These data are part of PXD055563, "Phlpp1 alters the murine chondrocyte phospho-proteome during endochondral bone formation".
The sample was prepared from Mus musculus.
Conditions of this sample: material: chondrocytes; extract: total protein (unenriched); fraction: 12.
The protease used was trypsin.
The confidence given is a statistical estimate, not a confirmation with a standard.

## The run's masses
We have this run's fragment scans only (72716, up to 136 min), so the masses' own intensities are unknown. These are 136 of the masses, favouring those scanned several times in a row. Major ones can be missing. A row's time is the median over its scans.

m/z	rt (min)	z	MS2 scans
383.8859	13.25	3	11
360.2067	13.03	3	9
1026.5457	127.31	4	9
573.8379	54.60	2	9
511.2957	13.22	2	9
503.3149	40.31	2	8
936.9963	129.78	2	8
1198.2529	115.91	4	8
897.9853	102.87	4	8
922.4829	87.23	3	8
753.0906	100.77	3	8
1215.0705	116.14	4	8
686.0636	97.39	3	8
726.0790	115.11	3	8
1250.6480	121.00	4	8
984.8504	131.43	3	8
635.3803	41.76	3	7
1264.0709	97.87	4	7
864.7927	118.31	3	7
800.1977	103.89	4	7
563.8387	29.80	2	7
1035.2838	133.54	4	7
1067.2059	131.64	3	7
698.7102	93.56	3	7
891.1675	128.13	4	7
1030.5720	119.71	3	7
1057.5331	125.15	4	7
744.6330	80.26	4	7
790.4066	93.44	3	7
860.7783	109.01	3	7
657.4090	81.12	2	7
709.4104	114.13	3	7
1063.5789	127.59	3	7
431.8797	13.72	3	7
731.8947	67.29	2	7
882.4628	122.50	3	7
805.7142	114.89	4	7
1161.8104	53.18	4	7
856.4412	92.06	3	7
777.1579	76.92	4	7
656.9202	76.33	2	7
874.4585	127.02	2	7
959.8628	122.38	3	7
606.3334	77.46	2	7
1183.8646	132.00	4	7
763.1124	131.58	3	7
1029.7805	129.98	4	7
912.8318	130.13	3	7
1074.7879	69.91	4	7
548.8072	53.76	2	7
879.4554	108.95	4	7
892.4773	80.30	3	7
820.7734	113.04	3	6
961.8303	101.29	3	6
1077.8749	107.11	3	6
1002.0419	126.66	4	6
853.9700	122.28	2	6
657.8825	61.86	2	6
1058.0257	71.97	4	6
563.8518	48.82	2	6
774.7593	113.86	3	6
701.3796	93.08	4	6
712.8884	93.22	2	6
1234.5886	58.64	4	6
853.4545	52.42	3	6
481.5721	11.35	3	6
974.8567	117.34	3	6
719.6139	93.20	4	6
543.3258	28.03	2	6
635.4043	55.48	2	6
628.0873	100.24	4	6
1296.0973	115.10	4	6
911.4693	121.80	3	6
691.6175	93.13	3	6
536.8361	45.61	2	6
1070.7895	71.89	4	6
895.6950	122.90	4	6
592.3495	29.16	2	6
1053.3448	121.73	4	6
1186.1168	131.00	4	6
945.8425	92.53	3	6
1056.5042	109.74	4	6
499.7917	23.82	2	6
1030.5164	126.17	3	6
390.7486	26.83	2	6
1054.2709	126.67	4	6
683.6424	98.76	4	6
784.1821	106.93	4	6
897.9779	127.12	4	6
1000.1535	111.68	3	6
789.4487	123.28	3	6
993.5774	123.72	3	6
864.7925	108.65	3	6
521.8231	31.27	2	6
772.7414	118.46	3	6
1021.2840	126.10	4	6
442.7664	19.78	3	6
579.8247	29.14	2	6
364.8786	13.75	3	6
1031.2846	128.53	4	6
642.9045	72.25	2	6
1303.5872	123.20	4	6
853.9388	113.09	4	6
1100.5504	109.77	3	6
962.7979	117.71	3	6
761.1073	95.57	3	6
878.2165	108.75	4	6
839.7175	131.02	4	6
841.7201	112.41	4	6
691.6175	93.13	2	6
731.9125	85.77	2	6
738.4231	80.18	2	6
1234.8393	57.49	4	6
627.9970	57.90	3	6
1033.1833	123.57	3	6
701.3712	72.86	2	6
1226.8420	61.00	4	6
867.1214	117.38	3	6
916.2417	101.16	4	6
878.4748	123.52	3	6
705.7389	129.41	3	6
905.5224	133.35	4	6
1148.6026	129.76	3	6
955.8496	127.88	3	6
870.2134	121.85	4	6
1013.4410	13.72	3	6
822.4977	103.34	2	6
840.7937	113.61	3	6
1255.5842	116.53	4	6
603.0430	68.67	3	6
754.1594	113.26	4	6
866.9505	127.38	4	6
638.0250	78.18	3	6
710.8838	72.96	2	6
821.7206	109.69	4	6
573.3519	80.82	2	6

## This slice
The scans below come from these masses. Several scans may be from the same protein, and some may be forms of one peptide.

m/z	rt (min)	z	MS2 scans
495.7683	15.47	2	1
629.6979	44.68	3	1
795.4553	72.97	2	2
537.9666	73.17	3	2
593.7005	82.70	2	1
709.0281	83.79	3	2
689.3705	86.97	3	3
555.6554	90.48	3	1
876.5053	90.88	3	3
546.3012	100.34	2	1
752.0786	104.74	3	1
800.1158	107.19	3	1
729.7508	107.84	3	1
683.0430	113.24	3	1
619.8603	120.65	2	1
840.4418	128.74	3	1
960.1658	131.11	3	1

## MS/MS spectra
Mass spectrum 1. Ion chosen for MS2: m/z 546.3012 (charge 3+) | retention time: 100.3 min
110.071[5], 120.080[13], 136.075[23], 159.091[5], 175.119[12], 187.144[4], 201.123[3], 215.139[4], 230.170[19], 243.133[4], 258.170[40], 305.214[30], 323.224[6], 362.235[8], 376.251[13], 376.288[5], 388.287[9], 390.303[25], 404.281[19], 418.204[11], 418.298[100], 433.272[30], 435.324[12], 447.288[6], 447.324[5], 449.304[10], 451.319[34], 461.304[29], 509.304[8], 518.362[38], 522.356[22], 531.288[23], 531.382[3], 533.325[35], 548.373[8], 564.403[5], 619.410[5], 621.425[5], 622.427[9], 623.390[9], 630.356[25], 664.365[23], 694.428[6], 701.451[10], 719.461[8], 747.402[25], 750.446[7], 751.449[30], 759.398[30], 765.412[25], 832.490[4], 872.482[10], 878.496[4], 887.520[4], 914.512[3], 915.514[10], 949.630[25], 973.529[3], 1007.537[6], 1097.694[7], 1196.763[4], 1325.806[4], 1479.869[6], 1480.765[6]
Peak assignments:
175.119 → y1 +R
418.204 → y3 +NE
531.288 → y4 +L
630.356 → y5 +V
759.398 → y6 +E
872.482 → y7 +L
973.529 → y8 +T
404.281 → b1 +[TMTpro]-V
533.325 → b2 +E
664.365 → b3 +M
765.412 → b4 +T
878.496 → b5 +L
1007.537 → b6 +E
747.402 → b4-H2O
376.288 → a1
305.214 → tag ion
Leading candidate: [TMTpro]-VEMTLEVLNER [secure]

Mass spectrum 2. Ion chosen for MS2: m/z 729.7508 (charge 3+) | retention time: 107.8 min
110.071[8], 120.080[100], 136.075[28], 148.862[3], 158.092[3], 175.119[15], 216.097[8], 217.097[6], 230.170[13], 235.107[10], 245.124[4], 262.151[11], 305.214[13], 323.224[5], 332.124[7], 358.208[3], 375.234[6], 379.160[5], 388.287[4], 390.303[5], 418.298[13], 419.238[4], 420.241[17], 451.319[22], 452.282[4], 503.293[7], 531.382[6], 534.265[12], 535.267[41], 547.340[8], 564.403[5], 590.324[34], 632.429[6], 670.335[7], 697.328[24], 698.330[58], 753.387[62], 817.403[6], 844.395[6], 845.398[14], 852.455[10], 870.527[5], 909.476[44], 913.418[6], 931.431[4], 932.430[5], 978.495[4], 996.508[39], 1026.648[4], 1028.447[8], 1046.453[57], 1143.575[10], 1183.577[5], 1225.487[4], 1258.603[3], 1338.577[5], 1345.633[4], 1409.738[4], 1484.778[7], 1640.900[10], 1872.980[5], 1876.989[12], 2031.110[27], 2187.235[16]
Peak assignments: no assignments
Leading candidate: no reliable match

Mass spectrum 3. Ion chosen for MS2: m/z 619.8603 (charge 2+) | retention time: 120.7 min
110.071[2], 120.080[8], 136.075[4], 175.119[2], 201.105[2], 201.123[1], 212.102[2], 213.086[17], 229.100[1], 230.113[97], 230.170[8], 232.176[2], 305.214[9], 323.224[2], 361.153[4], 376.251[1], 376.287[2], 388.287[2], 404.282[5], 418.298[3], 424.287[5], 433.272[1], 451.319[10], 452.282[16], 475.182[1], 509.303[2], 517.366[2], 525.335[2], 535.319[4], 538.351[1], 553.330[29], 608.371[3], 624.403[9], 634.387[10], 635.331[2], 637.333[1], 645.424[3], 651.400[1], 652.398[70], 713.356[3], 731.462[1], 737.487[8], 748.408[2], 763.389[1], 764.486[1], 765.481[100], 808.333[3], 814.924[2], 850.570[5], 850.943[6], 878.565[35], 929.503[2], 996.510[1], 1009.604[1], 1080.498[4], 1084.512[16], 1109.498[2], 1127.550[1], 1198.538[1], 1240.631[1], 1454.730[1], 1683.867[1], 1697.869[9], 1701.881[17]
Peak assignments:
230.113 → y2 +PN
361.153 → y3 +M
452.282 → b1 +[TMTpro]-F
553.330 → b2 +T
652.398 → b3 +V
765.481 → b4 +L
878.565 → b5 +L
1009.604 → b6 +M
212.102 → y2-H2O
213.086 → y2-NH3
535.319 → b2-H2O
634.387 → b3-H2O
424.287 → a1
525.335 → a2
624.403 → a3
737.487 → a4
850.570 → a5
201.105 → internal-MP-CO
201.123 → internal-TV
229.100 → internal-MP
120.080 → immonium F
305.214 → tag ion
Leading candidate: [TMTpro]-FTVLLMPN [secure]

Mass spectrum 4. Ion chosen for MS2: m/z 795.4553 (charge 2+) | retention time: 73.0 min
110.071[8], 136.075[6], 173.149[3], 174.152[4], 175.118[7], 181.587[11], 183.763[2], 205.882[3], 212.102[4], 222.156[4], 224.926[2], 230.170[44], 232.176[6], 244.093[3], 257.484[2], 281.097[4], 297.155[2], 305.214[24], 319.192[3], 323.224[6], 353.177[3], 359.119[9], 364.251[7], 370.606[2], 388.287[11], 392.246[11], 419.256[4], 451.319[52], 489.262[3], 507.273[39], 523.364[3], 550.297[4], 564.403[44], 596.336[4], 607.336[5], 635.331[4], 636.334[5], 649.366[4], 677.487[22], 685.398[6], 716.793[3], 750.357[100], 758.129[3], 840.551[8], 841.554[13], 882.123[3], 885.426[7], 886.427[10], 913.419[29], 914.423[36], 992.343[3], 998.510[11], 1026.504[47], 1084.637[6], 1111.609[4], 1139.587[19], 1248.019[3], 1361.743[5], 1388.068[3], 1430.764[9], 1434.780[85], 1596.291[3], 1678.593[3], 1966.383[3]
Peak assignments:
451.319 → y1 +K[TMTpro]
564.403 → y2 +L
677.487 → y3 +I
840.551 → y4 +Y
392.246 → b1 +[TMTpro]-S
507.273 → b2 +D
635.331 → b3 +Q
750.357 → b4 +D
913.419 → b5 +Y
1026.504 → b6 +I
1139.587 → b7 +L
489.262 → b2-H2O
364.251 → a1
607.336 → a3
885.426 → a5
998.510 → a6
244.093 → internal-DQ
359.119 → internal-DQD
136.075 → immonium Y
305.214 → tag ion
Leading candidate: [TMTpro]-SDQDYILK[TMTpro] [secure]

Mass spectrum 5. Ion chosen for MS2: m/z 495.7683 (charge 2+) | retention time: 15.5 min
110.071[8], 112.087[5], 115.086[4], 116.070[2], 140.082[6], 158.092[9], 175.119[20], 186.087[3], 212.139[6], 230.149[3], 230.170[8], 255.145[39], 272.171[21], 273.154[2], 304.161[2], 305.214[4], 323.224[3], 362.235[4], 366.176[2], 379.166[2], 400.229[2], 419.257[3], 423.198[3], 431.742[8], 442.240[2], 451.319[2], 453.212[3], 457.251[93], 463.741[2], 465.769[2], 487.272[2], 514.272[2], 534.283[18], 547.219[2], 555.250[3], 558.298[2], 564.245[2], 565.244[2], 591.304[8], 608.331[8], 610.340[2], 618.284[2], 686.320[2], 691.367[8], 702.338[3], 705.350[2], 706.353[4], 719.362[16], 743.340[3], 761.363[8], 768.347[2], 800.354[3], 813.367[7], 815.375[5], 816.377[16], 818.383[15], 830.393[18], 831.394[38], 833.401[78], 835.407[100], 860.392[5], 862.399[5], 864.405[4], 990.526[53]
Peak assignments:
175.119 → y1 +R
272.171 → y2 +P
400.229 → y3 +Q
457.251 → y4 +G
362.235 → b1 +[TMTpro]-G
419.257 → b2 +G
534.283 → b3 +D
591.304 → b4 +G
719.362 → b5 +Q
158.092 → y1-NH3
255.145 → y2-NH3
555.250 → y5-NH3
702.338 → b5-NH3
691.367 → a5
990.526 → parent
112.087 → immonium R-NH3
305.214 → tag ion
Leading candidate: [TMTpro]-GGDGQPR [secure]

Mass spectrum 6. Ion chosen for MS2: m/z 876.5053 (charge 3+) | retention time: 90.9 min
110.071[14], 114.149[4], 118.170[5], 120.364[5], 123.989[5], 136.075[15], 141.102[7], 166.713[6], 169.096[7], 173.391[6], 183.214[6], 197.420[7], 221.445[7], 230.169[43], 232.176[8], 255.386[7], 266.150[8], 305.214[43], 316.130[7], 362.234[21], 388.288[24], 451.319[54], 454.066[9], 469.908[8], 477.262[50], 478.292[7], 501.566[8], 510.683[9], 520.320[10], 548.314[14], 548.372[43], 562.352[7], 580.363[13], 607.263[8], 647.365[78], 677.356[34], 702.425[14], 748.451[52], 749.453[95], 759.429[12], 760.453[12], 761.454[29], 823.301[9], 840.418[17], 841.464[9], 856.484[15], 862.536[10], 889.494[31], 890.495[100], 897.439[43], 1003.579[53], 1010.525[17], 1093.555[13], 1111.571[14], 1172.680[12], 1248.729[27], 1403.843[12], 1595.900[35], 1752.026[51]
Peak assignments:
451.319 → y1 +K[TMTpro]
548.372 → y2 +P
1403.843 → y7
702.425 → y7++
362.234 → b1 +[TMTpro]-G
548.314 → b2 +W
677.356 → b3 +E
840.418 → b4 +Y
897.439 → b5 +G
1010.525 → b6 +I
1111.571 → b7 +T
1093.555 → b7-H2O
520.320 → a2
759.429 → internal-PDNK[TMTpro]
856.484 → internal-PPDNK[TMTpro]
136.075 → immonium Y
305.214 → tag ion
Leading candidate: [TMTpro]-GWEYGITIPPDNK[TMTpro]PK[TMTpro] [secure]

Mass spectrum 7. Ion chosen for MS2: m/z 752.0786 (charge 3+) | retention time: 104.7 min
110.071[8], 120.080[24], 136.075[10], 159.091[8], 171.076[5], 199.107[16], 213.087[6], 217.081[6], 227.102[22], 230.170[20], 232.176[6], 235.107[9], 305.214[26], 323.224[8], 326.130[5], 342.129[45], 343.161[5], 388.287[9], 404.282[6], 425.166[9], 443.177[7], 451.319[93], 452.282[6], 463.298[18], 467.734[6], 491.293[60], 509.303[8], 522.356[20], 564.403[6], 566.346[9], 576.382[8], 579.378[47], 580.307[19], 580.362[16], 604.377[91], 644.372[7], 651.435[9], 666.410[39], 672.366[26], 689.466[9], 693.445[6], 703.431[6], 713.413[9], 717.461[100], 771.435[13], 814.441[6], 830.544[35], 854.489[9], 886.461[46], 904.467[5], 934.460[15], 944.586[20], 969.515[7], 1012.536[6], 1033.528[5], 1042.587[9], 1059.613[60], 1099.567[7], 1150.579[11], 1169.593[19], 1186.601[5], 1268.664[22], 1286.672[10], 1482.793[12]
Peak assignments:
451.319 → y1 +K[TMTpro]
522.356 → y2 +A
579.378 → y3 +G
666.410 → y4 +S
854.489 → y6 +TS
969.515 → y7 +D
491.293 → b1 +[TMTpro]-W
604.377 → b2 +L
717.461 → b3 +L
830.544 → b4 +L
944.586 → b5 +N
1059.613 → b6 +D
1042.587 → b6-NH3
463.298 → a1
576.382 → a2
689.466 → a3
199.107 → internal-PE-CO
213.087 → internal-DP
217.081 → internal-DT
227.102 → internal-PE
342.129 → internal-DPE
343.161 → internal-LND
443.177 → internal-PEDT
159.091 → immonium W
305.214 → tag ion
Leading candidate: [TMTpro]-WLLLNDPEDTSSGAK[TMTpro] [secure]
Probably mixed in: [TMTpro]-FGYVDFESAEDLEK[TMTpro], charge 3, m/z 753.06; its peaks: b2 509.303, y2 580.362, b3 672.366, y3 693.445, b4 771.435, b5 886.461, b6 1033.528

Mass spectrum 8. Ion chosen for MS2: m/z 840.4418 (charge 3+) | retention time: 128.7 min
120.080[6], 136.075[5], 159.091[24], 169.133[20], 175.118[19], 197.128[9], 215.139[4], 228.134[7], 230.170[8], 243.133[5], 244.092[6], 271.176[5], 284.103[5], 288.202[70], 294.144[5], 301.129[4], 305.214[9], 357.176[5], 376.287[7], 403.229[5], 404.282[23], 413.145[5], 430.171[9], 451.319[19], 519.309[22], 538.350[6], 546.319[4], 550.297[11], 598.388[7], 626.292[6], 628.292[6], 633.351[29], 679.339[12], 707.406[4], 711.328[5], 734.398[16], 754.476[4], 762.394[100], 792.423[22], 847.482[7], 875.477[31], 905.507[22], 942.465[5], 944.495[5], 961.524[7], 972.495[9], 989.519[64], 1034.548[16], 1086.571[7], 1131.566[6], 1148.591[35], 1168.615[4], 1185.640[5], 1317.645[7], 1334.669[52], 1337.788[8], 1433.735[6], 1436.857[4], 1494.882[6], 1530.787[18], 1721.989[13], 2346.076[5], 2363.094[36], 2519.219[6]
Peak assignments:
175.118 → y1 +R
288.202 → y2 +L
403.229 → y3 +D
550.297 → y4 +F
679.339 → y5 +E
792.423 → y6 +L
905.507 → y7 +I
1034.548 → y8 +E
1148.591 → y9 +N
1334.669 → y10 +W
1433.735 → y11 +V
1530.787 → y12 +P
404.282 → b1 +[TMTpro]-V
519.309 → b2 +D
633.351 → b3 +N
762.394 → b4 +E
875.477 → b5 +L
989.519 → b6 +N
1086.571 → b7 +P
1185.640 → b8 +V
271.176 → y2-NH3
1131.566 → y9-NH3
1317.645 → y10-NH3
972.495 → b6-NH3
1168.615 → b8-NH3
376.287 → a1
734.398 → a4
847.482 → a5
961.524 → a6
169.133 → internal-PV-CO
197.128 → internal-PV
215.139 → internal-EL-CO
228.134 → internal-LN
243.133 → internal-EL
244.092 → internal-NE
301.129 → internal-WN
357.176 → internal-NEL
430.171 → internal-WNE
626.292 → internal-PVWNE
120.080 → immonium F
159.091 → immonium W
305.214 → tag ion
Leading candidate: [TMTpro]-VDNELNPVWNEILEFDLR [secure]

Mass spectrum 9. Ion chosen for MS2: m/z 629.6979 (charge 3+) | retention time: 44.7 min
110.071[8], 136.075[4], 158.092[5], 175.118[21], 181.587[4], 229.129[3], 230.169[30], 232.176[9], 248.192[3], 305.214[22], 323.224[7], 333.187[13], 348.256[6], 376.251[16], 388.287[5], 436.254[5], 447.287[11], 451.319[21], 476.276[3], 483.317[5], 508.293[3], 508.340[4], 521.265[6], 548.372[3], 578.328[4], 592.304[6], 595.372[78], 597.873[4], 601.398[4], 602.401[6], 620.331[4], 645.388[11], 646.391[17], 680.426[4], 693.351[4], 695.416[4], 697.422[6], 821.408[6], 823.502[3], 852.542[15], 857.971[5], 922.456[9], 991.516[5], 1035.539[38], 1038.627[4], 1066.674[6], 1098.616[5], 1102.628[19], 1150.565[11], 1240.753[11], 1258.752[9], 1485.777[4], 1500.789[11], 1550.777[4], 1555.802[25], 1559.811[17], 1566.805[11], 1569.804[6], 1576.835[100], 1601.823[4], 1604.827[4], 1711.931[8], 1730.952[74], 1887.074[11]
Peak assignments:
175.118 → y1 +R
521.265 → y5
592.304 → y6 +A
693.351 → y7 +T
821.408 → y8 +Q
922.456 → y9 +T
1035.539 → y10 +L
1150.565 → y11 +D
852.542 → b2 +[TMTpro]-K[TMTpro]D
483.317 → b3++ +L
1066.674 → b4 +T
597.873 → b5++ +Q
158.092 → y1-NH3
229.129 → y2-NH3
1887.074 → parent
305.214 → tag ion
Leading candidate: [TMTpro]-K[TMTpro]DLTQTASSTAR [secure]

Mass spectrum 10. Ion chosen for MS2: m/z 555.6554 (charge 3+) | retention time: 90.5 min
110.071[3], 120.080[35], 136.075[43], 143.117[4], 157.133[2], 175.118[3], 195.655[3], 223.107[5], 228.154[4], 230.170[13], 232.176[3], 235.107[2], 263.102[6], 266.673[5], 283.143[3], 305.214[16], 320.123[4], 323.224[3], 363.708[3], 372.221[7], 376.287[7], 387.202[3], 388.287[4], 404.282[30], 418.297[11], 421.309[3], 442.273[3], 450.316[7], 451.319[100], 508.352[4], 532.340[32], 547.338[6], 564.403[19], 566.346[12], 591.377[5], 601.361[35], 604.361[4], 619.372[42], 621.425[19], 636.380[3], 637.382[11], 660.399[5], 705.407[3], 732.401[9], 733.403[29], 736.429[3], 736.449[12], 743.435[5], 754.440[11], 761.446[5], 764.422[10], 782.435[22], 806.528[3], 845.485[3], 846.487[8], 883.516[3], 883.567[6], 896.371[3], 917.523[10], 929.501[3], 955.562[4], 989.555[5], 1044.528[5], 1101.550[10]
Peak assignments:
451.319 → y1 +K[TMTpro]
564.403 → y2 +I
621.425 → y3 +G
736.449 → y4 +D
883.516 → y5 +F
404.282 → b1 +[TMTpro]-V
532.340 → b2 +Q
619.372 → b3 +S
782.435 → b4 +Y
929.501 → b5 +F
1044.528 → b6 +D
1101.550 → b7 +G
601.361 → b3-H2O
764.422 → b4-H2O
376.287 → a1
591.377 → a3
754.440 → a4
235.107 → internal-FD-CO
263.102 → internal-FD
320.123 → internal-FDG
120.080 → immonium F
136.075 → immonium Y
305.214 → tag ion
Leading candidate: [TMTpro]-VQSYFDGIK[TMTpro] [secure]
Probably mixed in: [TMTpro]-LEGELALADK[TMTpro], charge 3, m/z 556.33; its peaks: b2 547.338, y2 566.346, b3 604.361, y3 637.382, b4 733.403, b5 846.487, b6 917.523

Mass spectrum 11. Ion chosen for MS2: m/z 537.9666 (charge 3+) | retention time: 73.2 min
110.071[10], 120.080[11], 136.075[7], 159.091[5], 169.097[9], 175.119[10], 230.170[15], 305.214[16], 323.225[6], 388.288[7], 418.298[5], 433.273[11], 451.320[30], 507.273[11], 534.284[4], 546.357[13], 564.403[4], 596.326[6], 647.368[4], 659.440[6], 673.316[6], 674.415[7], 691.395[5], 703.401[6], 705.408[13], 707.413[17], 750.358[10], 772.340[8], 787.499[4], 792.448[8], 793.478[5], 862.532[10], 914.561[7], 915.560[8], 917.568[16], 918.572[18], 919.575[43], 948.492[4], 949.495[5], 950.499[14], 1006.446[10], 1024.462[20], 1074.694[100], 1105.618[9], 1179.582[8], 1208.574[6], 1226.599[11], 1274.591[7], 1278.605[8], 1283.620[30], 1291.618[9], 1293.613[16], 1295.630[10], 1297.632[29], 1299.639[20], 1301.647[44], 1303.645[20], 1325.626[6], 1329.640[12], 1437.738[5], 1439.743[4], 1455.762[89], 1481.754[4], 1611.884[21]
Peak assignments:
451.320 → y1 +K[TMTpro]
564.403 → y2 +L
1105.618 → y6
507.273 → b2 +[TMTpro]-SD
772.340 → b4 +QD[Cation:Na]
1611.884 → parent
136.075 → immonium Y
305.214 → tag ion
Leading candidate: [TMTpro]-SDQDYILK[TMTpro] plus a sodium ion in place of a proton (+21.982 Da), site not determined [uncertain]

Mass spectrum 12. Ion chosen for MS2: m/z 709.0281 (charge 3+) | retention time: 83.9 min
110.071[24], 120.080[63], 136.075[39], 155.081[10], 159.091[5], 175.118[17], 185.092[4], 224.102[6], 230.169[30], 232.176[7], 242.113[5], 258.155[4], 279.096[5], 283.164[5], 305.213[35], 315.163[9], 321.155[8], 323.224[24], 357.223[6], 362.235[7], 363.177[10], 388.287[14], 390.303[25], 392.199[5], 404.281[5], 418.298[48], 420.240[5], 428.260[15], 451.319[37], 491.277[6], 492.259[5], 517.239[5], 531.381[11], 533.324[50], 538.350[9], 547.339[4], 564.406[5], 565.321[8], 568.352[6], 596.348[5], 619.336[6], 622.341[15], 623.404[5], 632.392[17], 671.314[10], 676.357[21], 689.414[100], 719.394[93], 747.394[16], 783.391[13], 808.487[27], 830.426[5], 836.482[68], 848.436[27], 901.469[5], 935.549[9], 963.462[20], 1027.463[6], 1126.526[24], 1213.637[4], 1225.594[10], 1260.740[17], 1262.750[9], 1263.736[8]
Peak assignments:
175.118 → y1 +R
492.259 → y4 +AVM[Oxidation]
315.163 → y5++ +H
783.391 → y7 +PG
392.199 → y7++
1027.463 → y9 +DE
418.298 → b1 +[TMTpro]-I
533.324 → b2 +D
632.392 → b3 +V
689.414 → b4 +G
836.482 → b5 +F
935.549 → b6 +V
1213.637 → b8 +YD
258.155 → y2-CH4SO
357.223 → y3-CH4SO
428.260 → y4-CH4SO
565.321 → y5-CH4SO
283.164 → y5-CH4SO++
622.341 → y6-CH4SO
719.394 → y7-CH4SO
848.436 → y8-CH4SO
963.462 → y9-CH4SO
1126.526 → y10-CH4SO
1225.594 → y11-CH4SO
390.303 → a1
808.487 → a5
155.081 → internal-PG
279.096 → internal-YD
363.177 → internal-PGHA
110.071 → immonium H
120.080 → immonium F
136.075 → immonium Y
305.213 → tag ion
Leading candidate: [TMTpro]-IDVGFVYDEPGHAVM[Oxidation]R [secure]

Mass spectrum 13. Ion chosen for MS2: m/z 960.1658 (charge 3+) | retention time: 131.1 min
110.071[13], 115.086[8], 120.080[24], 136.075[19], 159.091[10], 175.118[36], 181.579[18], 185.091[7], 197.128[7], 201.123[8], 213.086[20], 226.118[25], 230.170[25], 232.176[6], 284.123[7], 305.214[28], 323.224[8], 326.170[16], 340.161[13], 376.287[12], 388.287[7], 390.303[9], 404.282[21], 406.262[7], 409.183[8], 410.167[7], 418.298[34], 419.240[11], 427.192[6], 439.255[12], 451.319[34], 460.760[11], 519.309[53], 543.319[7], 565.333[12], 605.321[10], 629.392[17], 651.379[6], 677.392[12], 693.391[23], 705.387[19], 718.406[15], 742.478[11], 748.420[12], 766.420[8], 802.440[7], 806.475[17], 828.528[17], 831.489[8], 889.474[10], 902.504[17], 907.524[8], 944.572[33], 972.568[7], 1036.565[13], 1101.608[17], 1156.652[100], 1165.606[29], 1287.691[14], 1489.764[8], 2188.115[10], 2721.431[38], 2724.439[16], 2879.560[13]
Peak assignments:
175.118 → y1 +R
419.240 → y3 +MI
605.321 → y4 +W
718.406 → y5 +I
831.489 → y6 +I
944.572 → y7 +I
1156.652 → y9 +PD
1287.691 → y10 +M
418.298 → b1 +[TMTpro]-L
565.333 → b2 +M[Oxidation]
693.391 → b3 +Q
806.475 → b4 +L
907.524 → b5 +T
1036.565 → b6 +E
1165.606 → b7 +E
629.392 → b3-CH4SO
742.478 → b4-CH4SO
972.568 → b6-CH4SO
1101.608 → b7-CH4SO
390.303 → a1
326.170 → internal-PDI
340.161 → internal-PQN
427.192 → internal-PQNS
439.255 → internal-PDII
159.091 → immonium W
305.214 → tag ion
Leading candidate: [TMTpro]-LM[Oxidation]QLTEEPQNSMPDIIIWMIR [secure]

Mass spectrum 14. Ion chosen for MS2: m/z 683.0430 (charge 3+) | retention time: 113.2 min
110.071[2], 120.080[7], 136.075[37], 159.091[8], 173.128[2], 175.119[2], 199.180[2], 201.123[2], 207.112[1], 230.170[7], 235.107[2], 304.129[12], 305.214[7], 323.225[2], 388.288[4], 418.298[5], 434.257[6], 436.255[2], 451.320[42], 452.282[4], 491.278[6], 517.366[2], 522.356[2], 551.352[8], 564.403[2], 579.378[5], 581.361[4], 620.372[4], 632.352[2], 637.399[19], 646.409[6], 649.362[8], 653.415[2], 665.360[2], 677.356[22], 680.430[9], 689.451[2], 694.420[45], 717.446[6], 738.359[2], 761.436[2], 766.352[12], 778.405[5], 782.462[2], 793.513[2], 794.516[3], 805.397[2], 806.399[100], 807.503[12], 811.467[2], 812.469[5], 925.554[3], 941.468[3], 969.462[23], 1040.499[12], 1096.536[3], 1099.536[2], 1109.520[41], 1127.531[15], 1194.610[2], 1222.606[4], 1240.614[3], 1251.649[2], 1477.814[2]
Peak assignments:
451.320 → y1 +K[TMTpro]
637.399 → y2 +W
694.420 → y3 +G
807.503 → y4 +I
434.257 → b1 +[TMTpro]-E
491.278 → b2 +G
677.356 → b3 +W
806.399 → b4 +E
969.462 → b5 +Y
1040.499 → b6 +A
1127.531 → b7 +S
1240.614 → b8 +L
620.372 → y2-NH3
452.282 → y5-NH3++
1109.520 → b7-H2O
1222.606 → b8-H2O
649.362 → a3
778.405 → a4
941.468 → a5
1099.536 → a7
173.128 → internal-SL-CO
201.123 → internal-SL
207.112 → internal-YA-CO
235.107 → internal-YA
136.075 → immonium Y
159.091 → immonium W
305.214 → tag ion
Leading candidate: [TMTpro]-EGWEYASLIGWK[TMTpro] [secure]
Probably mixed in: [TMTpro]-LYVIQTLEETTK[TMTpro], charge 3, m/z 682.74; its peaks: b2 581.361, y3 653.415, b3 680.430, y4 782.462, b4 793.513

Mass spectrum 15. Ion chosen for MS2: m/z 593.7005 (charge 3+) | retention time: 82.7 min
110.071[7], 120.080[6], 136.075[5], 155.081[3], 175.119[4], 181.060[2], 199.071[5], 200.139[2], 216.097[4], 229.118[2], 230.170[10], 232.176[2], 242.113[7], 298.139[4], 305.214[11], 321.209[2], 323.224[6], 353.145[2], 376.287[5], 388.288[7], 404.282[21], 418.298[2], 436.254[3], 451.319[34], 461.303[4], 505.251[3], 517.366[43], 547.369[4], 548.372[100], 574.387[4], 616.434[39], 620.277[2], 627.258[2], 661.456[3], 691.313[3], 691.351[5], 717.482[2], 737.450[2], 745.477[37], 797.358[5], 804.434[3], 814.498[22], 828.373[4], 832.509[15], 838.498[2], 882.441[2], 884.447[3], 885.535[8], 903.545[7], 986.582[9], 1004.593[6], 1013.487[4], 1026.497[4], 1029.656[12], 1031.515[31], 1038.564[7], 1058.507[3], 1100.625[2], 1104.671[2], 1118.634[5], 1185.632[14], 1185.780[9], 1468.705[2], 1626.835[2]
Peak assignments:
451.319 → y1 +K[TMTpro]
548.372 → y2 +P
661.456 → y3 +I
404.282 → b1 +[TMTpro]-V
517.366 → b2 +I
616.434 → b3 +V
745.477 → b4 +E
832.509 → b5 +S
903.545 → b6 +A
1004.593 → b7 +T
1118.634 → b8 +N
814.498 → b5-H2O
885.535 → b6-H2O
986.582 → b7-H2O
1100.625 → b8-H2O
376.287 → a1
717.482 → a4
216.097 → internal-TN
229.118 → internal-VE
305.214 → tag ion
Leading candidate: [TMTpro]-VIVESATNIPK[TMTpro] [secure]

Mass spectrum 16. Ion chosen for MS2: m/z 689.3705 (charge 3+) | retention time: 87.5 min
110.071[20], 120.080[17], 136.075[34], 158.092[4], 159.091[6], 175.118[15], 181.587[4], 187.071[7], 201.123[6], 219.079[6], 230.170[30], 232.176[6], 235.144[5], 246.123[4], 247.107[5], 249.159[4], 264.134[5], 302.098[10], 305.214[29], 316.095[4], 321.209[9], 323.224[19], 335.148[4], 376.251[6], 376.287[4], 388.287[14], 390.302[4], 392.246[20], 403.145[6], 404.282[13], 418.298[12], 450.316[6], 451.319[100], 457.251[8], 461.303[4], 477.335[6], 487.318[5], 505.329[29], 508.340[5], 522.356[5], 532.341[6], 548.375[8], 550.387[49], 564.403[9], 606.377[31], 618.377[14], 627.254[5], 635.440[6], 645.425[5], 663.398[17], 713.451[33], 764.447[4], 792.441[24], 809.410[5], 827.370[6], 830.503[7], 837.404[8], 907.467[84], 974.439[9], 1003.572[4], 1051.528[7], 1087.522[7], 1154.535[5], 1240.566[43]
Peak assignments:
451.319 → y1 +K[TMTpro]
550.387 → y2 +V
713.451 → y3 +Y
392.246 → b1 +[TMTpro]-S
505.329 → b2 +I
606.377 → b3 +T
663.398 → b4 +G
792.441 → b5 +E
907.467 → b6 +D
1240.566 → b9 +MSD
487.318 → b2-H2O
477.335 → a2
764.447 → a5
187.071 → internal-GE
219.079 → internal-MS
302.098 → internal-GED
403.145 → internal-TGED
136.075 → immonium Y
305.214 → tag ion
Leading candidate: [TMTpro]-SITGEDMSDIYVK[TMTpro] [secure]

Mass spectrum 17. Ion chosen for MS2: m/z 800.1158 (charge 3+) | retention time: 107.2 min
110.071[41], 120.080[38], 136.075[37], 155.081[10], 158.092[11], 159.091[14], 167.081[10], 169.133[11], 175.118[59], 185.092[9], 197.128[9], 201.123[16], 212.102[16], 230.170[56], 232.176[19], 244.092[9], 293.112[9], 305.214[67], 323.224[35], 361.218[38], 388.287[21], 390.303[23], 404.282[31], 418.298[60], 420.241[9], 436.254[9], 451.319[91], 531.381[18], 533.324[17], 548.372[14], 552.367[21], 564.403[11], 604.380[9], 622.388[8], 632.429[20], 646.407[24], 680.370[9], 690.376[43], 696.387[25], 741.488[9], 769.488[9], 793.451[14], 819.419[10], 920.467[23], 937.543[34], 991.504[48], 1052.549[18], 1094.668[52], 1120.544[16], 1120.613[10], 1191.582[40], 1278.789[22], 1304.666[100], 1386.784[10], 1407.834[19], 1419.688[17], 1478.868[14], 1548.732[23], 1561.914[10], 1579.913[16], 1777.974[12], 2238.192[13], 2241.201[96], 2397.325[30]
Peak assignments:
175.118 → y1 +R
361.218 → y3 +SV
690.376 → y6 +SLE
819.419 → y7 +E
920.467 → y8 +T
991.504 → y9 +A
1120.544 → y10 +E
1191.582 → y11 +A
1304.666 → y12 +L
1419.688 → y13 +D
1548.732 → y14 +E
418.298 → b1 +[TMTpro]-L
1094.668 → b4 +K[TMTpro]ED
604.380 → b5++ +L
1278.789 → b6 +A
1407.834 → b7 +E
1478.868 → b8 +A
1579.913 → b9 +T
158.092 → y1-NH3
1561.914 → b9-H2O
1777.974 → b11-H2O
390.303 → a1
201.123 → internal-SL
305.214 → tag ion
Leading candidate: [TMTpro]-LK[TMTpro]EDLAEATESLESVR [secure]

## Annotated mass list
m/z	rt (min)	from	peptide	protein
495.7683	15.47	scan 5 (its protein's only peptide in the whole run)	[TMTpro]-GGDGQPR	Tdrd3 (rests on one peptide)
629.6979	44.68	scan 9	[TMTpro]-K[TMTpro]DLTQTASSTAR	Myof
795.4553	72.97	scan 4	[TMTpro]-SDQDYILK[TMTpro]	Pa2g4
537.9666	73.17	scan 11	[TMTpro]-SDQDYILK[TMTpro] plus a sodium ion in place of a proton (+21.982 Da), site not determined (only a guess)	Pa2g4, if the peptide is right
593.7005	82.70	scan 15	[TMTpro]-VIVESATNIPK[TMTpro]	Myof
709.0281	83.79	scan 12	[TMTpro]-IDVGFVYDEPGHAVM[Oxidation]R	Myof
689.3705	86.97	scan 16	[TMTpro]-SITGEDMSDIYVK[TMTpro]	Myof
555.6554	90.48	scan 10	[TMTpro]-VQSYFDGIK[TMTpro]	Parl
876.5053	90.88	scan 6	[TMTpro]-GWEYGITIPPDNK[TMTpro]PK[TMTpro]	Myof
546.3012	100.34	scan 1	[TMTpro]-VEMTLEVLNER	Myof
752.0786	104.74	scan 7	[TMTpro]-WLLLNDPEDTSSGAK[TMTpro]	Myof
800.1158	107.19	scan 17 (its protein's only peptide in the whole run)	[TMTpro]-LK[TMTpro]EDLAEATESLESVR	Mcub (rests on one peptide)
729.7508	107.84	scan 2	unassigned	-
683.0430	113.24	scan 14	[TMTpro]-EGWEYASLIGWK[TMTpro]	Myof
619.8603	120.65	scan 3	[TMTpro]-FTVLLMPN	Pa2g4
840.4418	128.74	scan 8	[TMTpro]-VDNELNPVWNEILEFDLR	Myof
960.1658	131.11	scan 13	[TMTpro]-LM[Oxidation]QLTEEPQNSMPDIIIWMIR	Myof

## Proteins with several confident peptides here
- Scans 1, 6, 7, 8, 9, 12, 13, 14, 15 and 16: 10 peptides of Myoferlin (Myof, Q69ZN7). These scans cover residues 4-14, 38-55, 282-297, 299-313, 748-768, 979-993, 1016-1027, 1036-1047, 1793-1805 and 1953-1963 of its 2048 residues.
- Scans 3 and 4: 2 peptides of Proliferation-associated protein 2G4 (Pa2g4, P50580). These scans cover residues 94-101 and 321-328 of its 394 residues. Scan 11 may belong here too.